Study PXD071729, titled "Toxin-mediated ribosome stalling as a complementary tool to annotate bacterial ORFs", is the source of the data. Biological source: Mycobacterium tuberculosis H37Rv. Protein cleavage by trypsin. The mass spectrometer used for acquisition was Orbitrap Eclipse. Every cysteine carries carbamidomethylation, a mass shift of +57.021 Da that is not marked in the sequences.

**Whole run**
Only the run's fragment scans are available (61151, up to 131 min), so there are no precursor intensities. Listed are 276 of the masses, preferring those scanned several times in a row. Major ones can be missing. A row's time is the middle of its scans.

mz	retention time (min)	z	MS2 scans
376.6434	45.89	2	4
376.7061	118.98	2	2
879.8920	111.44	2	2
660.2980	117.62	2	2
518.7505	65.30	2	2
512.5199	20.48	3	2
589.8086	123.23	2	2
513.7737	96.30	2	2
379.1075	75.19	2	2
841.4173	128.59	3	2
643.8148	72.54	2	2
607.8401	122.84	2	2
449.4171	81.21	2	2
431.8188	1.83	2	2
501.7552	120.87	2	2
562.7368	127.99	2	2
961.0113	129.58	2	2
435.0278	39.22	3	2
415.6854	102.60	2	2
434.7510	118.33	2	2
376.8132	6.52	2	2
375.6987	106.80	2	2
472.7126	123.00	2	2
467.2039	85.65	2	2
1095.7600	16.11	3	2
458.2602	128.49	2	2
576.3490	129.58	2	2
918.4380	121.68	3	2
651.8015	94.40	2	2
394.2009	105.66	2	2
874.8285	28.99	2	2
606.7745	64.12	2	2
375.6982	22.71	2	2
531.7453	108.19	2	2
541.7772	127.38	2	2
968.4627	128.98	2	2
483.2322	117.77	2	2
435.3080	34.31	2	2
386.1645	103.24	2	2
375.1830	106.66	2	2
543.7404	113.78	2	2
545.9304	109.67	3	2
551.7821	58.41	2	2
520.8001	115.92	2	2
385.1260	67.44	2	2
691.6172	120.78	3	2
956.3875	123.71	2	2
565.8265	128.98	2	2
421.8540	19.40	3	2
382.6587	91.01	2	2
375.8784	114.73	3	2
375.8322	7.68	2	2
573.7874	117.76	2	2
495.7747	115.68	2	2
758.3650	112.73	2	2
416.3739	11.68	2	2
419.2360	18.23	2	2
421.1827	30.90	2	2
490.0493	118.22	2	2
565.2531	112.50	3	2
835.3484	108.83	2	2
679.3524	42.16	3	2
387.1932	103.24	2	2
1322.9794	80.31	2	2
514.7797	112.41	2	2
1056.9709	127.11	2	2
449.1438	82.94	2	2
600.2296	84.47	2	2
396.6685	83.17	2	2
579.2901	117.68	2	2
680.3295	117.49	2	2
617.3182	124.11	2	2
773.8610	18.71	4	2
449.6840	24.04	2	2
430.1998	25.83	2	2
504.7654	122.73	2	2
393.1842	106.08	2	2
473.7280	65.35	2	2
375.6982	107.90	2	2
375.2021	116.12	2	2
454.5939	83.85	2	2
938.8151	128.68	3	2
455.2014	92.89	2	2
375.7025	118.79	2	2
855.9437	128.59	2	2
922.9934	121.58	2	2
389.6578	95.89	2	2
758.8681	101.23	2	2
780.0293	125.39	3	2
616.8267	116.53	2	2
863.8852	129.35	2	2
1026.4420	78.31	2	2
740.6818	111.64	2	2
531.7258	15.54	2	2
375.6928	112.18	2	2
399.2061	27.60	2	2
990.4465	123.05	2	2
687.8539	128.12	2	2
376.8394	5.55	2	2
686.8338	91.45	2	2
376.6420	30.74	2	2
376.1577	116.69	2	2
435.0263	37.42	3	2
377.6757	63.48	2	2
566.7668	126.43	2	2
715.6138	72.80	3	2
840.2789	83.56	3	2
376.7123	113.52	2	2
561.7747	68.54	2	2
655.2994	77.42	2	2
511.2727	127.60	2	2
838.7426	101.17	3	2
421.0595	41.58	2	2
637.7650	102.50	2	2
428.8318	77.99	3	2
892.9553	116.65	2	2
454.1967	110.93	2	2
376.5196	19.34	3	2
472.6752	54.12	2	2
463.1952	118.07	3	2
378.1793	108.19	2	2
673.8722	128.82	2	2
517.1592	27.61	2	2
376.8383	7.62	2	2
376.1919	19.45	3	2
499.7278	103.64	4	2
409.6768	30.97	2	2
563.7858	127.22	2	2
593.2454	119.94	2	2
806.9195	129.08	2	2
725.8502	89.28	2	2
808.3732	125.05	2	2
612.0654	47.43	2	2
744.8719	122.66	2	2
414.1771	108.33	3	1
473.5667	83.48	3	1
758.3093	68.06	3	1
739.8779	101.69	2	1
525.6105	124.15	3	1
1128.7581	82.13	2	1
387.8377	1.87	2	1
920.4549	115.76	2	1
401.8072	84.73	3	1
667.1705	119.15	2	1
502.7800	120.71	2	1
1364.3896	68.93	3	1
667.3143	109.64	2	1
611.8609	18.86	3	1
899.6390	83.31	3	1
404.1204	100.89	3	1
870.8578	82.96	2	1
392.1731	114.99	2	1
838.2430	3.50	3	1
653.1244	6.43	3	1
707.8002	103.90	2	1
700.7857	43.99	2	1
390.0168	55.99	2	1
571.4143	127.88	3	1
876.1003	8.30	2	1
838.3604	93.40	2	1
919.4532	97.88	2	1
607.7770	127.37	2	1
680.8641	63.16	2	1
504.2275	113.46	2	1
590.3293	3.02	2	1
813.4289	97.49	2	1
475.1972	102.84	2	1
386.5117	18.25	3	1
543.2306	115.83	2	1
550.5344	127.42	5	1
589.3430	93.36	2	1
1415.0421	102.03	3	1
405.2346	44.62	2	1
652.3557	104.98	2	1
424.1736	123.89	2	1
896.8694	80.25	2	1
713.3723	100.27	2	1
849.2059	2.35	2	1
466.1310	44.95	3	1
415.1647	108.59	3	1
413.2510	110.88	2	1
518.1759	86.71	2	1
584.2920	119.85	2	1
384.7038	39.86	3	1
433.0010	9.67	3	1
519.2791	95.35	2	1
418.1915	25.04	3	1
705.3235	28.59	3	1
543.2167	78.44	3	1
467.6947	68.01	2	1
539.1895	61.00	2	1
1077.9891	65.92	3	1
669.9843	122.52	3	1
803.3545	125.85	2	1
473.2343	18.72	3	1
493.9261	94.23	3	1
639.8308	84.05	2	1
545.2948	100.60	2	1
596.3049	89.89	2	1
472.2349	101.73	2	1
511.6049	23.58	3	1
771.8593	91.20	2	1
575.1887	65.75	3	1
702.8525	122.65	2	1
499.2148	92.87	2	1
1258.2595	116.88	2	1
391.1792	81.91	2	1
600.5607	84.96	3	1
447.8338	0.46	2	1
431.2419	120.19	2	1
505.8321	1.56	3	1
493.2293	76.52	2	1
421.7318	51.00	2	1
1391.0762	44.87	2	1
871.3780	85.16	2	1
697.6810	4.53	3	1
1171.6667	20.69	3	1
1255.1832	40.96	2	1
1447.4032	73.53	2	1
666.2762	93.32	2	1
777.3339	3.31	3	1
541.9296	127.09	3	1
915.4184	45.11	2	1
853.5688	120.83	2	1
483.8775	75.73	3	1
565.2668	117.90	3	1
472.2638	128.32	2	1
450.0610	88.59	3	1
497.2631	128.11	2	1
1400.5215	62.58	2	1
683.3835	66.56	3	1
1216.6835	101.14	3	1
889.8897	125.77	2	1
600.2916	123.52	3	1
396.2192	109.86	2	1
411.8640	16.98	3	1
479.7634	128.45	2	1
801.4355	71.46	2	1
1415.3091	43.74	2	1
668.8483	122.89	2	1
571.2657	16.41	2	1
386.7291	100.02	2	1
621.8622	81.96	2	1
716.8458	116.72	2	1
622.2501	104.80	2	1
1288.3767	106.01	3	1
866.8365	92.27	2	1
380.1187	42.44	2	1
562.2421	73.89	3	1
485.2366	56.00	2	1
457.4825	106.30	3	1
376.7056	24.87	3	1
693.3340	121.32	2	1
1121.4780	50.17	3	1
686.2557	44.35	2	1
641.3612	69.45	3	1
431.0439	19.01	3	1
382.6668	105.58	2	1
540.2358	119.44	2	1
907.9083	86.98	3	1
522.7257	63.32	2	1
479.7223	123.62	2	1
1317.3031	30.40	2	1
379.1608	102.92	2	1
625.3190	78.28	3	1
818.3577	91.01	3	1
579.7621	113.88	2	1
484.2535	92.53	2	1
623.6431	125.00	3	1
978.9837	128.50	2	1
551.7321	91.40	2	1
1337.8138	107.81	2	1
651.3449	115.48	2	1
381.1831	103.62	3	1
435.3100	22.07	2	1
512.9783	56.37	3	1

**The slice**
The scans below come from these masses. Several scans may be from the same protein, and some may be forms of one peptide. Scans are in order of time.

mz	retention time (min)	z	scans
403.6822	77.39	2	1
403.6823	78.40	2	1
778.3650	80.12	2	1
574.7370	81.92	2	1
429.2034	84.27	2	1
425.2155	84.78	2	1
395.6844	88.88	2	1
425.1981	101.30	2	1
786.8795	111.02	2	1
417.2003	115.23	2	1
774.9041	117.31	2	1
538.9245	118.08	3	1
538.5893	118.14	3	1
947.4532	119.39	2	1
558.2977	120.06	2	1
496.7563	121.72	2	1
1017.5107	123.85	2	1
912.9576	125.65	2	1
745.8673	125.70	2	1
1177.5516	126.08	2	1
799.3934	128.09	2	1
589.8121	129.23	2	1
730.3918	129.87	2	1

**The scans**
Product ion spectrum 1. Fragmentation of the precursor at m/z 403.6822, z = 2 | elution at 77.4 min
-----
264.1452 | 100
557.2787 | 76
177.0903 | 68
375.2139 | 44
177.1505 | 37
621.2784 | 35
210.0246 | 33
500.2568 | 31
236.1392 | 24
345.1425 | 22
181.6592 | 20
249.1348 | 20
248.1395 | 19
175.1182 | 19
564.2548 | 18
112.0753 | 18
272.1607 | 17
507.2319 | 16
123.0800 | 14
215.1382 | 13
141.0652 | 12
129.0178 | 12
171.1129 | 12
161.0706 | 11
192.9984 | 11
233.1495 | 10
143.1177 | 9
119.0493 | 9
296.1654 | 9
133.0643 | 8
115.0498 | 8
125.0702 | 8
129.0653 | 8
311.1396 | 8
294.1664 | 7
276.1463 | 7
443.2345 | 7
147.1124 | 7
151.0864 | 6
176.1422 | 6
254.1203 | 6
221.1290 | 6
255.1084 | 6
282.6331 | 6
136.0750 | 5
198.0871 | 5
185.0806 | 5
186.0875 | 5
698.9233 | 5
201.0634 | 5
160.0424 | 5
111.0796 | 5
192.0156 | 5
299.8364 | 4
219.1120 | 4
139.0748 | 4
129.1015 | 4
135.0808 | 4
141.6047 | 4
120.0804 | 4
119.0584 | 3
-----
Labelled peaks:
y6-CH4SO: 557.2787
y6: 621.2784
y5-CH4SO: 500.2568
y1: 175.1182
y5: 564.2548
y4: 507.2319
b2: 115.0498
y6++: 311.1396
y4-CH4SO: 443.2345
y4++: 254.1203
y5++: 282.6331
b3: 186.0875
Best candidate: GGAGGGM[Oxidation]QR
Probability correct: 90%
Other contenders: none in contention

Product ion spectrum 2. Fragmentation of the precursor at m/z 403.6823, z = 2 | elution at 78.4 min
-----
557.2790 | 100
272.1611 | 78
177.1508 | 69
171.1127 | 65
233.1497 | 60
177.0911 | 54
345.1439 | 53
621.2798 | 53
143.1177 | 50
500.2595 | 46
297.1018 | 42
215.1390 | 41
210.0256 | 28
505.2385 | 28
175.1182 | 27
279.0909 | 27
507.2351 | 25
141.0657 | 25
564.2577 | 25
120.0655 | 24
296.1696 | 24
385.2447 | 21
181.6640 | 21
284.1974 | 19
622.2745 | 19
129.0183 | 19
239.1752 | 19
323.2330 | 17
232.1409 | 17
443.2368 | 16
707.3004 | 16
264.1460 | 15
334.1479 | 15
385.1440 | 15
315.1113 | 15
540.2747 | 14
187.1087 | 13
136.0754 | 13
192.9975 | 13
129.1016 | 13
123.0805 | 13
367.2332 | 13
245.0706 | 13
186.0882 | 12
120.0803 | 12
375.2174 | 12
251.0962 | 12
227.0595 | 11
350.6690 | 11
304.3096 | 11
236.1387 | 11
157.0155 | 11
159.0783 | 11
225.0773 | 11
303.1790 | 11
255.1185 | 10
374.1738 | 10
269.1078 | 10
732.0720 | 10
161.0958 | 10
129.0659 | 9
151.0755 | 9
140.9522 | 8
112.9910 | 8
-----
Same precursor as scan 1. The peaks in common include that scan's b3, y1, y4, y5 and y6.
Labelled peaks:
y6-CH4SO: 557.2790
y6: 621.2798
y5-CH4SO: 500.2595
y1: 175.1182
y4: 507.2351
y5: 564.2577
y4-CH4SO: 443.2368
b3: 186.0882
y2: 303.1790
Best candidate: GGAGGGM[Oxidation]QR
Probability correct: 90%
Other contenders: none in contention

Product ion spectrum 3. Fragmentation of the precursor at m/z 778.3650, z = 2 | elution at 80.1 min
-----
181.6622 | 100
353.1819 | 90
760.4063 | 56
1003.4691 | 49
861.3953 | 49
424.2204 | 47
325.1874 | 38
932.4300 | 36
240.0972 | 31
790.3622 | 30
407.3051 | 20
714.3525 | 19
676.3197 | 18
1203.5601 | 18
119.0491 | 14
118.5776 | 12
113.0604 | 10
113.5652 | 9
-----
Labelled peaks:
b3: 353.1819
y10: 1003.4691
y8: 861.3953
b4: 424.2204
a3: 325.1874
y9: 932.4300
b2: 240.0972
y7: 790.3622
y6: 676.3197
y12: 1203.5601
Best candidate: [Gln->pyro-Glu]-QQLAEAAANGEDIDK
Probability correct: 99%
Other contenders: none in contention

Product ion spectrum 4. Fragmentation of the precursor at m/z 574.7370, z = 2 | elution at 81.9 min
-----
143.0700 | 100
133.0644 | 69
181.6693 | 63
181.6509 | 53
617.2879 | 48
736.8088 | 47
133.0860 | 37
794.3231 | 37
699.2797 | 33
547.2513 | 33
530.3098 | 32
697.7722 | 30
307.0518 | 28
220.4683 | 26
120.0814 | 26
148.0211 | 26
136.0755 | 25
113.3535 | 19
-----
Labelled peaks: no ion series assigned
Best candidate: not identified

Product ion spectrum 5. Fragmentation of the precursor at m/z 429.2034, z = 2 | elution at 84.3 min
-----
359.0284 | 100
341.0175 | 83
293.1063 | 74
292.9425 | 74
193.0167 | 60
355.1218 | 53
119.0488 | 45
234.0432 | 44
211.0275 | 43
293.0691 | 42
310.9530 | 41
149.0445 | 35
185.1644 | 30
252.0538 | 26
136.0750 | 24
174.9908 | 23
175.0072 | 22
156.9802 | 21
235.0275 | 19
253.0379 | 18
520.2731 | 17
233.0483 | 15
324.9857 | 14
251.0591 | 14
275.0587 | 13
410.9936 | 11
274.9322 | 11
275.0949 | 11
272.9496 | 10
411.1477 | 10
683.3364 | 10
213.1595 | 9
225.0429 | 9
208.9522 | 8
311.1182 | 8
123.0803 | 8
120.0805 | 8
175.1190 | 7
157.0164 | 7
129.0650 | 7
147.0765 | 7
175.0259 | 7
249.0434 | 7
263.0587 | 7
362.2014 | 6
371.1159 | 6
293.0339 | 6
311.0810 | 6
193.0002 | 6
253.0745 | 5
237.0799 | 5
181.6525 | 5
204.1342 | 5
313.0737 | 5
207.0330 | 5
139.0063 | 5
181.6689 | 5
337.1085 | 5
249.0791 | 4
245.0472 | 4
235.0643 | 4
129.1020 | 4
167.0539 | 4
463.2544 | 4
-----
Labelled peaks:
imm. Y: 136.0750
y6: 520.2731
y7: 683.3364
a2: 147.0765
y4: 362.2014
y2: 204.1342
y1-H2O: 129.1020
y5: 463.2544
Best candidate: SSYGTGTGK
Probability correct: 90%
Other contenders: none in contention

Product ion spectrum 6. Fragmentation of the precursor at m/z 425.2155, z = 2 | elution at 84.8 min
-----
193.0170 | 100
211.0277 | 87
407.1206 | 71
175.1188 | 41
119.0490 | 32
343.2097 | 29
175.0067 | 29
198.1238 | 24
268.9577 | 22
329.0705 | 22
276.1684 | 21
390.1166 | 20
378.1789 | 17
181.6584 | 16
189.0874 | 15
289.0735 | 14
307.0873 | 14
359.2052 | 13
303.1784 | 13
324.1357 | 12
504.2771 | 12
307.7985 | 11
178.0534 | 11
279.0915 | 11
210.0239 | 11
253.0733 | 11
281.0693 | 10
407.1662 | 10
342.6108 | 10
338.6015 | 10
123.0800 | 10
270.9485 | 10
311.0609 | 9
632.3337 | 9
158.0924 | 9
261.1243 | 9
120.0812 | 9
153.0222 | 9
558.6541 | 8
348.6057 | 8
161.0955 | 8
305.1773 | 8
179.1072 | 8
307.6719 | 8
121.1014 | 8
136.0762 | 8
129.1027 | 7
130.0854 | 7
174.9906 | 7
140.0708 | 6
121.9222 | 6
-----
Labelled peaks: no ion series assigned
Best candidate: unassigned

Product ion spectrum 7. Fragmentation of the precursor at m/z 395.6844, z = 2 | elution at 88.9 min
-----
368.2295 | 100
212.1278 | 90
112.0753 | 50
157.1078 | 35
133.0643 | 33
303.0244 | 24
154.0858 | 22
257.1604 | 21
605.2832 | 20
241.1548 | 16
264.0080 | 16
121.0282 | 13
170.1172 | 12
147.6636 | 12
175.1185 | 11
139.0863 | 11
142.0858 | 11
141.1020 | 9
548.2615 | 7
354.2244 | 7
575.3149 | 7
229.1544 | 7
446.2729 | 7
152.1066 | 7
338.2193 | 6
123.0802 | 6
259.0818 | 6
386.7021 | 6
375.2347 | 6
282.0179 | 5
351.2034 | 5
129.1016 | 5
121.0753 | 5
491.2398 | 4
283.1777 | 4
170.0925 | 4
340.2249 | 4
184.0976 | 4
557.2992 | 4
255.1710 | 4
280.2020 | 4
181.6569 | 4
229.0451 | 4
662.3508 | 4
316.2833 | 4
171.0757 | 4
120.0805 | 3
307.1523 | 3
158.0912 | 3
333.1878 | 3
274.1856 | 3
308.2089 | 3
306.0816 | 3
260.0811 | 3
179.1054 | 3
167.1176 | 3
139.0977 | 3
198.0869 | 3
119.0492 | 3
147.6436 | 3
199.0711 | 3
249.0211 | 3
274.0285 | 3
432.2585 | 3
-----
Compared with scan 1, this peptide measures about 16.00 Da lighter. The peaks in common include that scan's y1. Moved by the same mass: scan 1's y4 to 491.2398, y5 to 548.2615, y6 to 605.2832.
Labelled peaks:
y1-H2O: 157.1078
y6: 605.2832
y1: 175.1185
y5: 548.2615
y4: 491.2398
a3: 158.0912
Best candidate: GGAGGGMQR
Probability correct: 90%
Other contenders: none in contention
Apparently also in the isolation window: QSEATVR/2 at m/z 395.71, with y2 274.1856, y3 375.2347, y4 446.2729, y5 575.3149, y6 662.3508

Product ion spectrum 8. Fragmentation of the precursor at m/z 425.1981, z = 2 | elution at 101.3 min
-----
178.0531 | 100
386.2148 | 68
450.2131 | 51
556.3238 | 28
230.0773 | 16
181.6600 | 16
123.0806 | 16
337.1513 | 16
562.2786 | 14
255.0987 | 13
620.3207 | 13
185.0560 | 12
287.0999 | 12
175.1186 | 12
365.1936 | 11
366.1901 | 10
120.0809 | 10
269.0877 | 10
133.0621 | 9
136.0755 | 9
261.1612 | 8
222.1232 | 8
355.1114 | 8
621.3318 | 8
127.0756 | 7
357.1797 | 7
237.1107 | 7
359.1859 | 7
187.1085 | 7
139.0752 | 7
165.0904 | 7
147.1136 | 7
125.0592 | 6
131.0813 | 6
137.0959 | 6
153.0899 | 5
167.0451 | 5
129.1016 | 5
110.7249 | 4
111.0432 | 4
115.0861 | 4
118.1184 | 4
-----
Labelled peaks:
y4-CH4SO: 386.2148
y4: 450.2131
y6-CH4SO: 556.3238
b2: 230.0773
y6: 620.3207
b3: 287.0999
y1: 175.1186
b3-H2O: 269.0877
Best candidate: DNGIGM[Oxidation]AR
Probability correct: 95%
Other contenders: none in contention

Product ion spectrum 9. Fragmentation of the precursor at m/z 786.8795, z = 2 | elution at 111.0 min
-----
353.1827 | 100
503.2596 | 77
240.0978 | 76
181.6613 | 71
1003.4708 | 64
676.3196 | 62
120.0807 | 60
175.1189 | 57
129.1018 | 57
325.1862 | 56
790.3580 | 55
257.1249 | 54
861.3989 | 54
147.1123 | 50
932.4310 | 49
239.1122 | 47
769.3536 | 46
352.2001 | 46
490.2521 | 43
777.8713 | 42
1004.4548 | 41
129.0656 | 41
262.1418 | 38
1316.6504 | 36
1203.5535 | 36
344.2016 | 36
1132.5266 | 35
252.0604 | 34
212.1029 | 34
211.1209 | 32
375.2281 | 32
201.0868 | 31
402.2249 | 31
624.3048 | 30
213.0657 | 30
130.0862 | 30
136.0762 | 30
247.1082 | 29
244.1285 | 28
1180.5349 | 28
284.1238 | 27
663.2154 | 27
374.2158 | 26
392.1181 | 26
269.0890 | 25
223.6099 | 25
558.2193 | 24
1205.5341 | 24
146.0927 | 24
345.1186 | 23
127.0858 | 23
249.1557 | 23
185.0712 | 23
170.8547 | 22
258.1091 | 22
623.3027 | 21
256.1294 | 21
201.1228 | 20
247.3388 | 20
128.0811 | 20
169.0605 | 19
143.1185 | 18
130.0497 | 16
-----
Relative to scan 3, this peptide measures about 17.03 Da heavier. Shared peaks include scan 3's y6, y7, y8, y9, y10 and y12. Shifted by that mass: that scan's b2 to 257.1249.
Labelled peaks:
b3-NH3: 353.1827
b2-NH3: 240.0978
y10: 1003.4708
y6: 676.3196
y1-H2O: 129.1018
y7: 790.3580
b2: 257.1249
y8: 861.3989
y1: 147.1123
y9: 932.4310
b2-H2O: 239.1122
b3-H2O: 352.2001
y4: 490.2521
prec-H2O++: 777.8713
y2: 262.1418
y13: 1316.6504
y12: 1203.5535
y11: 1132.5266
y3: 375.2281
int AE: 201.0868
b6-NH3: 624.3048
y1-NH3: 130.0862
y2-H2O: 244.1285
b12-H2O: 1180.5349
b6-H2O: 623.3027
Best candidate: QQLAEAAANGEDIDK
Probability correct: 99%
Other contenders: none in contention

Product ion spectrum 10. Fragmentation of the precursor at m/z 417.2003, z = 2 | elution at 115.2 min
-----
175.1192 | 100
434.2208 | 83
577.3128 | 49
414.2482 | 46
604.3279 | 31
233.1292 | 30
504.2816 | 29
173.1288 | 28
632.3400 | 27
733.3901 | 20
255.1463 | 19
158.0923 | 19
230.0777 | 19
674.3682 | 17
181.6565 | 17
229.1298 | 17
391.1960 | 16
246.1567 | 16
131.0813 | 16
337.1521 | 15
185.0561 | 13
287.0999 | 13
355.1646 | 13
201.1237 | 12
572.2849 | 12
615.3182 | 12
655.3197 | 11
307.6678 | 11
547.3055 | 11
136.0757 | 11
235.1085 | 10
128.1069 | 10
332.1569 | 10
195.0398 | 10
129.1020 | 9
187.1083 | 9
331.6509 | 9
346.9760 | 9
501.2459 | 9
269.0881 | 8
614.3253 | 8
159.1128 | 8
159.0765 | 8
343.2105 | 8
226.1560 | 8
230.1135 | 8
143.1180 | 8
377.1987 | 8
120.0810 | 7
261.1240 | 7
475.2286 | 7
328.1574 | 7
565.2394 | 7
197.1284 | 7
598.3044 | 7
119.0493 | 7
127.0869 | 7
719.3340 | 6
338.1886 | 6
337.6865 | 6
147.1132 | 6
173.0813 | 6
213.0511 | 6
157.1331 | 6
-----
Against scan 8, the neutral mass is about 16.00 Da lighter. Recurring here: scan 8's b2, b3 and y1. Moved by the same mass: scan 8's y4 to 434.2208, y6 to 604.3279.
Labelled peaks:
y1: 175.1192
y4: 434.2208
y6: 604.3279
y1-NH3: 158.0923
b2: 230.0777
y2-NH3: 229.1298
y2: 246.1567
b3: 287.0999
y5: 547.3055
b3-H2O: 269.0881
y3: 377.1987
b2-NH3: 213.0511
Best candidate: DNGIGMAR
Probability correct: 99%
Other contenders: none in contention

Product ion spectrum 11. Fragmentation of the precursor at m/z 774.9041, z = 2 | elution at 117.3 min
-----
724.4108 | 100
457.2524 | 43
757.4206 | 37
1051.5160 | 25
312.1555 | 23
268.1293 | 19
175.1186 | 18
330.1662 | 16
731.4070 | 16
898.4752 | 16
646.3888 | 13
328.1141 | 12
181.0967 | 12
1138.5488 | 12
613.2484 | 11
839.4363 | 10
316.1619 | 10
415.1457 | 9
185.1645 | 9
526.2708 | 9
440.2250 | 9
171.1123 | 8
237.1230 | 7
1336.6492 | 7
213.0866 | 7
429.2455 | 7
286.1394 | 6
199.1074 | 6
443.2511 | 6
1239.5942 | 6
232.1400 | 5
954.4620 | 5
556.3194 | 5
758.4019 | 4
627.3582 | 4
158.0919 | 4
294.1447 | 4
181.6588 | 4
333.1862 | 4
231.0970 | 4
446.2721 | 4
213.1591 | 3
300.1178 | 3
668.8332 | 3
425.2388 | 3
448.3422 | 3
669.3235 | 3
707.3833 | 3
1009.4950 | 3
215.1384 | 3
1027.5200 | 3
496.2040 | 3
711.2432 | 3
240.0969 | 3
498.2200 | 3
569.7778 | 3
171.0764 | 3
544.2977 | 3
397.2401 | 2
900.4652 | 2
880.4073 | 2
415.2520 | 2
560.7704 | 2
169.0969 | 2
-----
Labelled peaks:
y7: 724.4108
y4: 457.2524
y10: 1051.5160
int PTS-H2O: 268.1293
y1: 175.1186
int PDD: 328.1141
int PT-H2O: 181.0967
y11: 1138.5488
int PTSPDD: 613.2484
y8: 839.4363
int SPDD: 415.1457
a2: 185.1645
y4-NH3: 440.2250
int AV: 171.1123
y13: 1336.6492
int PD: 213.0866
int PTS: 286.1394
int PT: 199.1074
y12: 1239.5942
y9: 954.4620
y5: 556.3194
y6: 627.3582
y1-NH3: 158.0919
b2: 213.1591
int SPD: 300.1178
y13++: 668.8332
y7-NH3: 707.3833
int PDDPA: 496.2040
int PTSPD: 498.2200
y11++: 569.7778
y11-H2O++: 560.7704
int PA: 169.0969
Best candidate: LVPTSPDDPAVPANR
Probability correct: 99%
Other contenders: none in contention

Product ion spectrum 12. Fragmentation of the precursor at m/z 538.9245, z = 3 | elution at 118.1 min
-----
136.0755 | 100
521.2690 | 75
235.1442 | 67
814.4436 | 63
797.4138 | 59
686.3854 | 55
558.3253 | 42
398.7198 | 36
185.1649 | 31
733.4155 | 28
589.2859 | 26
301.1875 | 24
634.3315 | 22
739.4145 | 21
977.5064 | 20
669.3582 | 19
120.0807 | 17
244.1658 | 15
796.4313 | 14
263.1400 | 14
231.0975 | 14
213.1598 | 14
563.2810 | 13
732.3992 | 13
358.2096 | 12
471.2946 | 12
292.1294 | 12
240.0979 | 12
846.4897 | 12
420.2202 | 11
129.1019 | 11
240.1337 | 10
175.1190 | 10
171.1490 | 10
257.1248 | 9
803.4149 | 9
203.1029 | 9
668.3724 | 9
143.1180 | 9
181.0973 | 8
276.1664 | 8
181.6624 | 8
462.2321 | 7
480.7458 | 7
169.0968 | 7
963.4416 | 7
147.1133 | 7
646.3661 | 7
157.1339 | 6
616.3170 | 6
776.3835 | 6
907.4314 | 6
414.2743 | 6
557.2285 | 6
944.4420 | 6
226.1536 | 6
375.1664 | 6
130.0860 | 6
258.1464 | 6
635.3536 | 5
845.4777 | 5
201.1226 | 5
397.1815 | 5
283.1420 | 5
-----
Labelled peaks:
imm. Y: 136.0755
imm. F: 120.0807
y5: 563.2810
y1: 175.1190
y2: 276.1664
y4: 462.2321
y6-H2O: 616.3170
b5: 557.2285
y8: 944.4420
Best candidate: DGQQQIFYATGETR at M+1
Probability correct: 65%
Other contenders: none in contention

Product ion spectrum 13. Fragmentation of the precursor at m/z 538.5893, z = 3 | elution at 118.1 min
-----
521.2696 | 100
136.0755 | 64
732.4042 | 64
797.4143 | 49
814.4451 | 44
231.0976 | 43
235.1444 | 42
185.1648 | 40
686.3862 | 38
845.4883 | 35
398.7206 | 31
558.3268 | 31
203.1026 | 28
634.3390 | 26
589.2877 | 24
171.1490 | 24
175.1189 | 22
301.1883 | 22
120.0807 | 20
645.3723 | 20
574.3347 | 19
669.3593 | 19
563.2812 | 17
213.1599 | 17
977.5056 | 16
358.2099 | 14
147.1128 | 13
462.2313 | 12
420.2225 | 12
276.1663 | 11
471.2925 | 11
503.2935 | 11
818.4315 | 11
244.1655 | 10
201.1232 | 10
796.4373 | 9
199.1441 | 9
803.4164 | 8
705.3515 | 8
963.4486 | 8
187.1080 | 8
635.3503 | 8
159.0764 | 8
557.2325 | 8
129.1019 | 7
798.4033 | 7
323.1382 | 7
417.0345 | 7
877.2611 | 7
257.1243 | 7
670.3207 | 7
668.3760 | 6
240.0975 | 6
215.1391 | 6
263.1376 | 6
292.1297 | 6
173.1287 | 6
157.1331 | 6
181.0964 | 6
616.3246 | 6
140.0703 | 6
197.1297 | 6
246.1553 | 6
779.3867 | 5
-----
Labelled peaks:
imm. Y: 136.0755
y1: 175.1189
imm. F: 120.0807
y5: 563.2812
y4: 462.2313
y2: 276.1663
b5: 557.2325
b6: 670.3207
Best candidate: DGQQQIFYATGETR
Probability correct: 90%
Other contenders: none in contention

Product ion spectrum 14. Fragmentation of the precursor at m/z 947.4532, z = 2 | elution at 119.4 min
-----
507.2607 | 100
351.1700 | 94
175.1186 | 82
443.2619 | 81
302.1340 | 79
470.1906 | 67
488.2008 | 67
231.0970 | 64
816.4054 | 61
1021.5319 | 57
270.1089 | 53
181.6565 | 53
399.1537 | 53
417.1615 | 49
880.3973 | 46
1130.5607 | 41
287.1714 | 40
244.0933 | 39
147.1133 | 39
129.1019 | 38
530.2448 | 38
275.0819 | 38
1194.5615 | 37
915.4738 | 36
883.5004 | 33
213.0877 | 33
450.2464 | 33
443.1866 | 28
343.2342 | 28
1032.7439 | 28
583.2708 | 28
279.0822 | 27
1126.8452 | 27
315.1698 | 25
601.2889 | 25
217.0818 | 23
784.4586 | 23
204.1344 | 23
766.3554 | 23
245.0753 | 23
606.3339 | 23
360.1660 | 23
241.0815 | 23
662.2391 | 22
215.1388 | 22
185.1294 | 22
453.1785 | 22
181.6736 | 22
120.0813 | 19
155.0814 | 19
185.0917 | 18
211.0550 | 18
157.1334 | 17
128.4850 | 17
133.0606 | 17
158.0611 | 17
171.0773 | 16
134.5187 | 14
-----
Labelled peaks:
y5: 507.2607
y3: 351.1700
y5-CH4SO: 443.2619
int TEA: 302.1340
b5-H2O: 470.1906
b5: 488.2008
y8-CH4SO: 816.4054
b3-H2O: 270.1089
b4-H2O: 399.1537
b4: 417.1615
y8: 880.3973
y11-CH4SO: 1130.5607
y3-CH4SO: 287.1714
y1: 147.1133
y1-H2O: 129.1019
y11: 1194.5615
y9-CH4SO: 915.4738
y4: 450.2464
b6-H2O: 583.2708
b6: 601.2889
y2: 204.1344
y7: 766.3554
y6: 606.3339
Best candidate: ADTEALVNTVNCVGVM[Oxidation]GK
Probability correct: 99%
Other contenders: none in contention

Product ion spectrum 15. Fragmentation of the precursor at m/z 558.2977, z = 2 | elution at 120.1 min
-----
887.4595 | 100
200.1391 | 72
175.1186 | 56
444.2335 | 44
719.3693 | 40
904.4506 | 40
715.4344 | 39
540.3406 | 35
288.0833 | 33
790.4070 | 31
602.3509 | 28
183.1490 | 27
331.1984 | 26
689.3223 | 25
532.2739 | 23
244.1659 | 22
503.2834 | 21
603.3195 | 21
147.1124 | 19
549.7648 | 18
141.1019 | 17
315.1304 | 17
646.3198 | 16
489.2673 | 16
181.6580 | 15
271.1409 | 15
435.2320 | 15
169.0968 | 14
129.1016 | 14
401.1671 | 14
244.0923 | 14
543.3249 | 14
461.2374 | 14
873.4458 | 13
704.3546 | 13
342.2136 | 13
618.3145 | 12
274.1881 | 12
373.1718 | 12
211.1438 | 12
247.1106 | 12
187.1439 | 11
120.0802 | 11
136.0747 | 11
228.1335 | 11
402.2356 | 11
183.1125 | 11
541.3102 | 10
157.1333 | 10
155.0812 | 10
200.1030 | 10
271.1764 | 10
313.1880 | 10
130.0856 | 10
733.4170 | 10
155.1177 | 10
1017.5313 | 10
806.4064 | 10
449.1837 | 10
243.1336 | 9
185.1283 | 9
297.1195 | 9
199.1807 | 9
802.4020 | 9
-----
Labelled peaks:
y7: 715.4344
b3: 288.0833
y6: 602.3509
y3: 331.1984
y1: 147.1124
y5: 489.2673
y1-H2O: 129.1016
b4: 401.1671
a4: 373.1718
y4: 402.2356
y3-H2O: 313.1880
y1-NH3: 130.0856
Best candidate: DGDIIISAPSK
Probability correct: 90%
Other contenders: none in contention

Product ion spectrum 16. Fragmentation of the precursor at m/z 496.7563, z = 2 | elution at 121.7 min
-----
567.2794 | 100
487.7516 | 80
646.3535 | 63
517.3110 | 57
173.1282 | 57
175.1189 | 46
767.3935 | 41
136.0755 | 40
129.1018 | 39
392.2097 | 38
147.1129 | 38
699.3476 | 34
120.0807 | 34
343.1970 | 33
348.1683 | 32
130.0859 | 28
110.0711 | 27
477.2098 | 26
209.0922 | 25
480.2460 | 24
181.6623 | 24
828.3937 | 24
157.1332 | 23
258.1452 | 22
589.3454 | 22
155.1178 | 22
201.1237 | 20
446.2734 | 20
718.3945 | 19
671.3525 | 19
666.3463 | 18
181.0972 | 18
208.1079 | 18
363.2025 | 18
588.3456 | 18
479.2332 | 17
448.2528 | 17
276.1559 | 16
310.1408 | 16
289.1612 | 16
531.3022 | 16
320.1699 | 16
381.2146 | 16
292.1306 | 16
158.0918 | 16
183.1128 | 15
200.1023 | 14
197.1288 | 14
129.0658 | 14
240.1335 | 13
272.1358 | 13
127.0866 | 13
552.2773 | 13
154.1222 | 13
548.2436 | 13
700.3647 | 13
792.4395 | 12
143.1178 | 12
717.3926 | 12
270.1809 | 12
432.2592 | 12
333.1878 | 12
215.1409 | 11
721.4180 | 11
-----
Labelled peaks:
y5: 567.2794
prec-H2O++: 487.7516
y7: 767.3935
y1-H2O: 129.1018
y1: 147.1129
b7-H2O: 699.3476
imm. F: 120.0807
y1-NH3: 130.0859
b2-NH3: 209.0922
y4: 480.2460
b8-H2O: 828.3937
y2-H2O: 258.1452
y6: 666.3463
b2-H2O: 208.1079
y2: 276.1559
b3-NH3: 310.1408
int SGF: 292.1306
b6-H2O: 552.2773
Best candidate: QPTVSGFEK
Probability correct: 99%
Other contenders: none in contention

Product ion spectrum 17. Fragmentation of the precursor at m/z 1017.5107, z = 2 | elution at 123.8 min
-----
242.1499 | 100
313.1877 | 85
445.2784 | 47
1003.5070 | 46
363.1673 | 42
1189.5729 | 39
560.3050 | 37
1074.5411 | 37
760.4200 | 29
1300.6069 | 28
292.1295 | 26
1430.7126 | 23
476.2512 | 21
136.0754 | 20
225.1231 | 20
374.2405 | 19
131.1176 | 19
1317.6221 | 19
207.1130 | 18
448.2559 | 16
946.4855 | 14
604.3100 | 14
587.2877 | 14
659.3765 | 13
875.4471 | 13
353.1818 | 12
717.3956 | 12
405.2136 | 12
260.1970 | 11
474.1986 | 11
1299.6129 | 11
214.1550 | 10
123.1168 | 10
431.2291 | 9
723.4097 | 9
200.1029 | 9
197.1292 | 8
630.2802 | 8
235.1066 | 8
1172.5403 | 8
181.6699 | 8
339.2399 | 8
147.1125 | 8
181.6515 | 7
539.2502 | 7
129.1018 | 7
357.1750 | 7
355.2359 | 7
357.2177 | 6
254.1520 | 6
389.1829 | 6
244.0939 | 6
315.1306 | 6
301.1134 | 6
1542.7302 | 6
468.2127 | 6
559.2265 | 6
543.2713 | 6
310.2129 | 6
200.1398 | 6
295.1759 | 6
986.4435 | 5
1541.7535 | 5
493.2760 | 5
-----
Labelled peaks:
b2: 242.1499
b3: 313.1877
y4: 445.2784
y10: 1003.5070
int QAY: 363.1673
y12: 1189.5729
y5: 560.3050
y11: 1074.5411
y7: 760.4200
y13-NH3: 1300.6069
int YQ: 292.1295
y14: 1430.7126
b4: 476.2512
imm. Y: 136.0754
b2-NH3: 225.1231
y3: 374.2405
y13: 1317.6221
int AY-CO: 207.1130
a4: 448.2559
y9: 946.4855
b5: 604.3100
b5-NH3: 587.2877
y6: 659.3765
y8: 875.4471
b6: 717.3956
int YQL: 405.2136
y2: 260.1970
y13-H2O: 1299.6129
a2: 214.1550
int QA: 200.1029
int AY: 235.1066
y12-NH3: 1172.5403
y1: 147.1125
y1-H2O: 129.1018
int LQD: 357.1750
y3-NH3: 357.2177
int QD: 244.0939
int QDA: 315.1306
int DAN: 301.1134
b3-H2O: 295.1759
y15-NH3: 1541.7535
Best candidate: LQAYQLQDAGADTVDANLK
Probability correct: 99%
Other contenders: none in contention

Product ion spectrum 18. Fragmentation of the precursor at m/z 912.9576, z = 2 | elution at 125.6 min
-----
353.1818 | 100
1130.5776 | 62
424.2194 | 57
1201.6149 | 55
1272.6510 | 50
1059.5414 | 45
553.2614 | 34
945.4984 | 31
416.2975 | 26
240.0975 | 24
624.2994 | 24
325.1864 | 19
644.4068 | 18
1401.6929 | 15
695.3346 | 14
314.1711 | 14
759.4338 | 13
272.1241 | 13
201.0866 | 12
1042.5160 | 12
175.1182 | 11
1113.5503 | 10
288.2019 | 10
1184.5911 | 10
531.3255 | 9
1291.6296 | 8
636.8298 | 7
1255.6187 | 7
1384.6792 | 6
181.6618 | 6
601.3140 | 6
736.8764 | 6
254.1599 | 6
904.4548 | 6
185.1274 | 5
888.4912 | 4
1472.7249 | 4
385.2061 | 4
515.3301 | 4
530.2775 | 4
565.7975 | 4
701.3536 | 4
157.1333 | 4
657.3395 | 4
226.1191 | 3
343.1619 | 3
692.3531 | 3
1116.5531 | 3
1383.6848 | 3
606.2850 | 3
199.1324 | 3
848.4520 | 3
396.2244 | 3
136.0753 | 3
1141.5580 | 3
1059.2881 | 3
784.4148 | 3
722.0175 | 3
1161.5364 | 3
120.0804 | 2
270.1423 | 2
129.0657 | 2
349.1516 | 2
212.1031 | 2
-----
Relative to scan 3, the neutral mass is about 269.19 Da heavier. The peaks in common include scan 3's b2, b3 and b4. Moved by the same mass: scan 3's y6 to 945.4984 (y8 here), y7 to 1059.5414 (y9 here), y8 to 1130.5776 (y10 here), y9 to 1201.6149 (y11 here), y10 to 1272.6510 (y12 here).
Labelled peaks:
b3: 353.1818
y10: 1130.5776
b4: 424.2194
y11: 1201.6149
y12: 1272.6510
y9: 1059.5414
b5: 553.2614
y8: 945.4984
y3: 416.2975
b2: 240.0975
b6: 624.2994
a3: 325.1864
y5: 644.4068
y13: 1401.6929
b7: 695.3346
int LAE: 314.1711
y6: 759.4338
int AEA: 272.1241
int AE: 201.0866
y9-NH3: 1042.5160
y1: 175.1182
y10-NH3: 1113.5503
y2: 288.2019
y11-NH3: 1184.5911
y4: 531.3255
y12++: 636.8298
y12-NH3: 1255.6187
y13-NH3: 1384.6792
y11++: 601.3140
y14++: 736.8764
int LA: 185.1274
y14: 1472.7249
int LAEA: 385.2061
y9++: 530.2775
y10++: 565.7975
y13++: 701.3536
int LA-CO: 157.1333
int AEAA: 343.1619
y13-H2O++: 692.3531
y13-H2O: 1383.6848
b6-H2O: 606.2850
a4: 396.2244
y15-H2O++: 784.4148
a2: 212.1031
Best candidate: [Gln->pyro-Glu]-QQLAEAAANGEDIDKLR
Probability correct: 99%
Other contenders: none in contention

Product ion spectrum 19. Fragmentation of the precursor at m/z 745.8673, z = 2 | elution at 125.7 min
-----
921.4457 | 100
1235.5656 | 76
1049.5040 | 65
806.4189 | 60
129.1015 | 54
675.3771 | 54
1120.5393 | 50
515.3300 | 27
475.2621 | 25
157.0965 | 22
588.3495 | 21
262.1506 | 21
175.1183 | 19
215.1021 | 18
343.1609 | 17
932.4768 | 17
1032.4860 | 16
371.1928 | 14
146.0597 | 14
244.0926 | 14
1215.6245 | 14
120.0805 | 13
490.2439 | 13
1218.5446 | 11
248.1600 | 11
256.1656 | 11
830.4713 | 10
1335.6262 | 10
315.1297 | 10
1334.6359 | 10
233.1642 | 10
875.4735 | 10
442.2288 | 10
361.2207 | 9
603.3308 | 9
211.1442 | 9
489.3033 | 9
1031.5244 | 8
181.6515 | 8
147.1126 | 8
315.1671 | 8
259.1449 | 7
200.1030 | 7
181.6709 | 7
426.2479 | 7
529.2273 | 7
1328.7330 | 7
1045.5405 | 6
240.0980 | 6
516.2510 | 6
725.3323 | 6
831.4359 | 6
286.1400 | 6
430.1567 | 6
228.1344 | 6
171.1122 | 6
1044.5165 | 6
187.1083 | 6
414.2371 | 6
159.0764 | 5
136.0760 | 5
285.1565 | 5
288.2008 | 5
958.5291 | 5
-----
Labelled peaks:
y8: 921.4457
y11: 1235.5656
y9: 1049.5040
y7: 806.4189
a2: 129.1015
y6: 675.3771
y10: 1120.5393
y4: 475.2621
b2: 157.0965
y5: 588.3495
y2: 262.1506
y1: 175.1183
int VD: 215.1021
y9-NH3: 1032.4860
b4: 371.1928
int QD: 244.0926
y11-NH3: 1218.5446
b3: 256.1656
int DAQ: 315.1297
y12: 1334.6359
b5: 442.2288
y3: 361.2207
int SLN: 315.1671
int AQ: 200.1030
y9-H2O++: 516.2510
int VDA: 286.1400
int DAQD: 430.1567
int LN: 228.1344
int VS: 187.1083
a5: 414.2371
Best candidate: GVVDAQDMSLNVSR
Probability correct: 99%
Other contenders: none in contention

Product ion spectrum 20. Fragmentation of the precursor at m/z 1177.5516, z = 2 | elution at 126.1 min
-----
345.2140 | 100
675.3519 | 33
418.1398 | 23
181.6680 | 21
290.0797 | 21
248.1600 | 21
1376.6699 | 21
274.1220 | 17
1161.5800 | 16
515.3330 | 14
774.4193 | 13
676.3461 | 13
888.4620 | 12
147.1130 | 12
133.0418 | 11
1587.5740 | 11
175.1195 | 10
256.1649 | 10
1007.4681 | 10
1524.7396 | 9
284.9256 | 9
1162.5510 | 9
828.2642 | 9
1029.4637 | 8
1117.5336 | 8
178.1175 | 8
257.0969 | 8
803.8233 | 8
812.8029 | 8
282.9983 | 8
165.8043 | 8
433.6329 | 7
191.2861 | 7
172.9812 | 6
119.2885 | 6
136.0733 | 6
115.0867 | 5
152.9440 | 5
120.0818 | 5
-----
Labelled peaks:
y3: 345.2140
y6: 675.3519
int CEQ: 418.1398
int CE: 290.0797
y2: 248.1600
y13: 1376.6699
int IC: 274.1220
y10: 1161.5800
y7: 774.4193
y8: 888.4620
y1: 147.1130
imm. C(cam): 133.0418
b3: 256.1649
a2: 115.0867
imm. F: 120.0818
Best candidate: AAICEQGTFGGTCLNVGCIPTK
Probability correct: 90%
Other contenders: none in contention

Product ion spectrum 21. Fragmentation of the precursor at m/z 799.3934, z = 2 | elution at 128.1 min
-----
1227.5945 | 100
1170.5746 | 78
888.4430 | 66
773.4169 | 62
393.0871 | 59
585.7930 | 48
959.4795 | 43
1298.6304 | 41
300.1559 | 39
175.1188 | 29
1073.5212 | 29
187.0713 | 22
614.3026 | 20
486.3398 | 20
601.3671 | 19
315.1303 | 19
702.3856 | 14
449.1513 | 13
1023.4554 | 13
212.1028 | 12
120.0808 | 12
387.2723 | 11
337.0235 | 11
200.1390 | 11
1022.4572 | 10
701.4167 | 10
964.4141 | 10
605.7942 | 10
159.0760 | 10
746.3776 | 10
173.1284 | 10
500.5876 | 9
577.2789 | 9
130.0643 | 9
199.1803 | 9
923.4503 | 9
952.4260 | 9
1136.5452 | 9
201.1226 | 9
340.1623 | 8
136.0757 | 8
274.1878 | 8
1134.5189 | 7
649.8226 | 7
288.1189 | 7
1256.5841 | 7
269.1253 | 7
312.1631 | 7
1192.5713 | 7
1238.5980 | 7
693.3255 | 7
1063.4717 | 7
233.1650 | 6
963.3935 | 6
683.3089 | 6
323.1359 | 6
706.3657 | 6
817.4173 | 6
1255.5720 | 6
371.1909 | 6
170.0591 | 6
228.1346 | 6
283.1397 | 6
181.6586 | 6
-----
Labelled peaks:
y12: 1227.5945
y11: 1170.5746
y8: 888.4430
y7: 773.4169
y11++: 585.7930
y9: 959.4795
y13: 1298.6304
b3: 300.1559
y1: 175.1188
y10: 1073.5212
b2: 187.0713
y12++: 614.3026
y4: 486.3398
y5: 601.3671
int PN: 212.1028
y3: 387.2723
y12-NH3++: 605.7942
a2: 159.0760
y11-NH3++: 577.2789
int AGPN: 340.1623
y2: 274.1878
y13++: 649.8226
int GPN: 269.1253
b8-NH3: 693.3255
y14++: 706.3657
b4: 371.1909
int PNA: 283.1397
Best candidate: GEIAGPNADGDDVLVR
Probability correct: 99%
Other contenders: none in contention

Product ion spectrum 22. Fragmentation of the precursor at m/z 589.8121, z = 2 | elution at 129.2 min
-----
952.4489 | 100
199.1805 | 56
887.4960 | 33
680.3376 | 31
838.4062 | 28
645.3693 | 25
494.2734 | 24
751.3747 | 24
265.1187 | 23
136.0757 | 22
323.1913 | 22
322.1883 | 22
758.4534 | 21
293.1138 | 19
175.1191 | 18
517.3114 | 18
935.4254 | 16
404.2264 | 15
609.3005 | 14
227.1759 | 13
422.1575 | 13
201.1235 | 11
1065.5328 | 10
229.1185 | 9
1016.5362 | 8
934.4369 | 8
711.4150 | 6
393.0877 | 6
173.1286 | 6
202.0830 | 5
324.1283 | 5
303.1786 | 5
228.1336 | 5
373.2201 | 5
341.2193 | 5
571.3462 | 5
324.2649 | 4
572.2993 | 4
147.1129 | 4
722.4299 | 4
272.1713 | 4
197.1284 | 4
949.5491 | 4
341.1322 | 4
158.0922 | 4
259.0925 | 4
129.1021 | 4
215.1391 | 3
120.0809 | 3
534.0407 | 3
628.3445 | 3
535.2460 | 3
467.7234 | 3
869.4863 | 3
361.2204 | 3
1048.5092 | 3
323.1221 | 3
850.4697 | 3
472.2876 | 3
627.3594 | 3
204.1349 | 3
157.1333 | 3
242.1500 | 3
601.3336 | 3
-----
Labelled peaks:
y9: 952.4489
a2: 199.1805
y6: 680.3376
y8: 838.4062
y4: 494.2734
y7: 751.3747
y2: 322.1883
y1: 175.1191
y9-NH3: 935.4254
y5: 609.3005
b2: 227.1759
y10: 1065.5328
y9-H2O: 934.4369
int NS: 202.0830
int IN: 228.1336
b3: 341.2193
y1-NH3: 158.0922
imm. F: 120.0809
y9-H2O++: 467.7234
y10-NH3: 1048.5092
Best candidate: IINSAADTAFR
Probability correct: 99%
Other contenders: none in contention
Apparently also in the isolation window: YEELQITAGR/2 at m/z 590.30, with b2 293.1138, y3 303.1786, y4 404.2264, b3 422.1575, y5 517.3114, y6 645.3693, y7 758.4534, y8 887.4960, y9 1016.5362

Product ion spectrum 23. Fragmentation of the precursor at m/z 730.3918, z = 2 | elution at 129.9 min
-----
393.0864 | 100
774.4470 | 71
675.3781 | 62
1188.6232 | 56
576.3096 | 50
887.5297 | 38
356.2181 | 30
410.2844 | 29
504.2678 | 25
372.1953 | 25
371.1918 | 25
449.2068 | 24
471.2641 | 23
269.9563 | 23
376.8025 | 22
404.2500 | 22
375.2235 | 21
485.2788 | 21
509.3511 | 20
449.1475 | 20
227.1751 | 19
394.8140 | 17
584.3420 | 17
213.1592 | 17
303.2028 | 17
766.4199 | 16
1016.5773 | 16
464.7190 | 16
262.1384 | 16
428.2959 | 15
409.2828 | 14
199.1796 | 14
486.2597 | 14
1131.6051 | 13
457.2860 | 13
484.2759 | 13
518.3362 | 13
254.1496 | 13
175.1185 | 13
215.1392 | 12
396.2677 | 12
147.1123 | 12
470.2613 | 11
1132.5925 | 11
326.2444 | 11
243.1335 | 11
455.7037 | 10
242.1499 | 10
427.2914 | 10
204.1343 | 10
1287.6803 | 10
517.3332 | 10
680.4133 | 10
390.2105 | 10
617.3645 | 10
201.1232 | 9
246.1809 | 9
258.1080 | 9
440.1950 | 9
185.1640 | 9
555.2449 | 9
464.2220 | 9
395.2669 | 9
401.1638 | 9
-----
Labelled peaks:
y7: 774.4470
y6: 675.3781
y11: 1188.6232
y5: 576.3096
y8: 887.5297
y3-H2O: 372.1953
y4-H2O: 471.2641
y9: 1016.5773
y10: 1131.6051
b3-H2O: 254.1496
y1: 175.1185
y12: 1287.6803
y3: 390.2105
b6-H2O: 555.2449
int VGDE: 401.1638
Best candidate: ATVGDEIVVSVTNR
Probability correct: 99%
Other contenders: none in contention

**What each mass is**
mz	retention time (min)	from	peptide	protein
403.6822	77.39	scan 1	GGAGGGM[Oxidation]QR	katG
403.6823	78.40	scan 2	GGAGGGM[Oxidation]QR	katG
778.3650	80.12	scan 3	[Gln->pyro-Glu]-QQLAEAAANGEDIDK	accD5
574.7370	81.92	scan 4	unknown	-
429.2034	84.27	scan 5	SSYGTGTGK	katG
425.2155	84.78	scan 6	unknown	-
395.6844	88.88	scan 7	GGAGGGMQR	katG
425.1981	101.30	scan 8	DNGIGM[Oxidation]AR	htpG
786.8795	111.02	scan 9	QQLAEAAANGEDIDK	accD5
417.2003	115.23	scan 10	DNGIGMAR	htpG
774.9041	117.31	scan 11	LVPTSPDDPAVPANR	dhmA1
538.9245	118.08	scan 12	DGQQQIFYATGETR at M+1 (uncertain)	htpG, if the peptide is right
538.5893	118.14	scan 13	DGQQQIFYATGETR	htpG
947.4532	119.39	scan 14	ADTEALVNTVNCVGVM[Oxidation]GK	darG
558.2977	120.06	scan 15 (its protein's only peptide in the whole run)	DGDIIISAPSK	Rv1373 (or a close relative) (rests on one peptide)
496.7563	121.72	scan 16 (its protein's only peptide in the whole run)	QPTVSGFEK	higA1 (rests on one peptide)
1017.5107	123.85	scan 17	LQAYQLQDAGADTVDANLK	ribBA
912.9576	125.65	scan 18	[Gln->pyro-Glu]-QQLAEAAANGEDIDKLR	accD5
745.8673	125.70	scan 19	GVVDAQDMSLNVSR	htpG
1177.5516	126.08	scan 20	AAICEQGTFGGTCLNVGCIPTK	mtr
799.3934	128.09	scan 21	GEIAGPNADGDDVLVR	ribBA
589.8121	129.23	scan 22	IINSAADTAFR	mmcO
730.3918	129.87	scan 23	ATVGDEIVVSVTNR	mmcO

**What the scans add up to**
- Scans 1, 2, 5 and 7: 2 peptides of Catalase-peroxidase (katG, P9WIE5). These scans cover residues 120-128 and 302-310 of its 740 residues.
- Scans 3, 9 and 18: 2 peptides of Biotin-dependent acetyl-/propionyl-coenzyme A carboxylase beta5 subunit (accD5, P9WQH7). These scans cover residues 472-488 of its 548 residues.
- Scans 8, 10, 13 and 19: 3 peptides of Chaperone protein HtpG (htpG, P9WMJ7). These scans cover residues 81-88, 340-353 and 440-453 of its 647 residues. Scan 12 may belong here too.
- Scans 17 and 21: 2 peptides of Riboflavin biosynthesis protein RibBA (ribBA, P9WHF1). These scans cover residues 244-259 and 313-331 of its 425 residues.
- Scans 22 and 23: 2 peptides of Multicopper oxidase MmcO (mmcO, I6WZK7). These scans cover residues 99-112 and 275-285 of its 504 residues.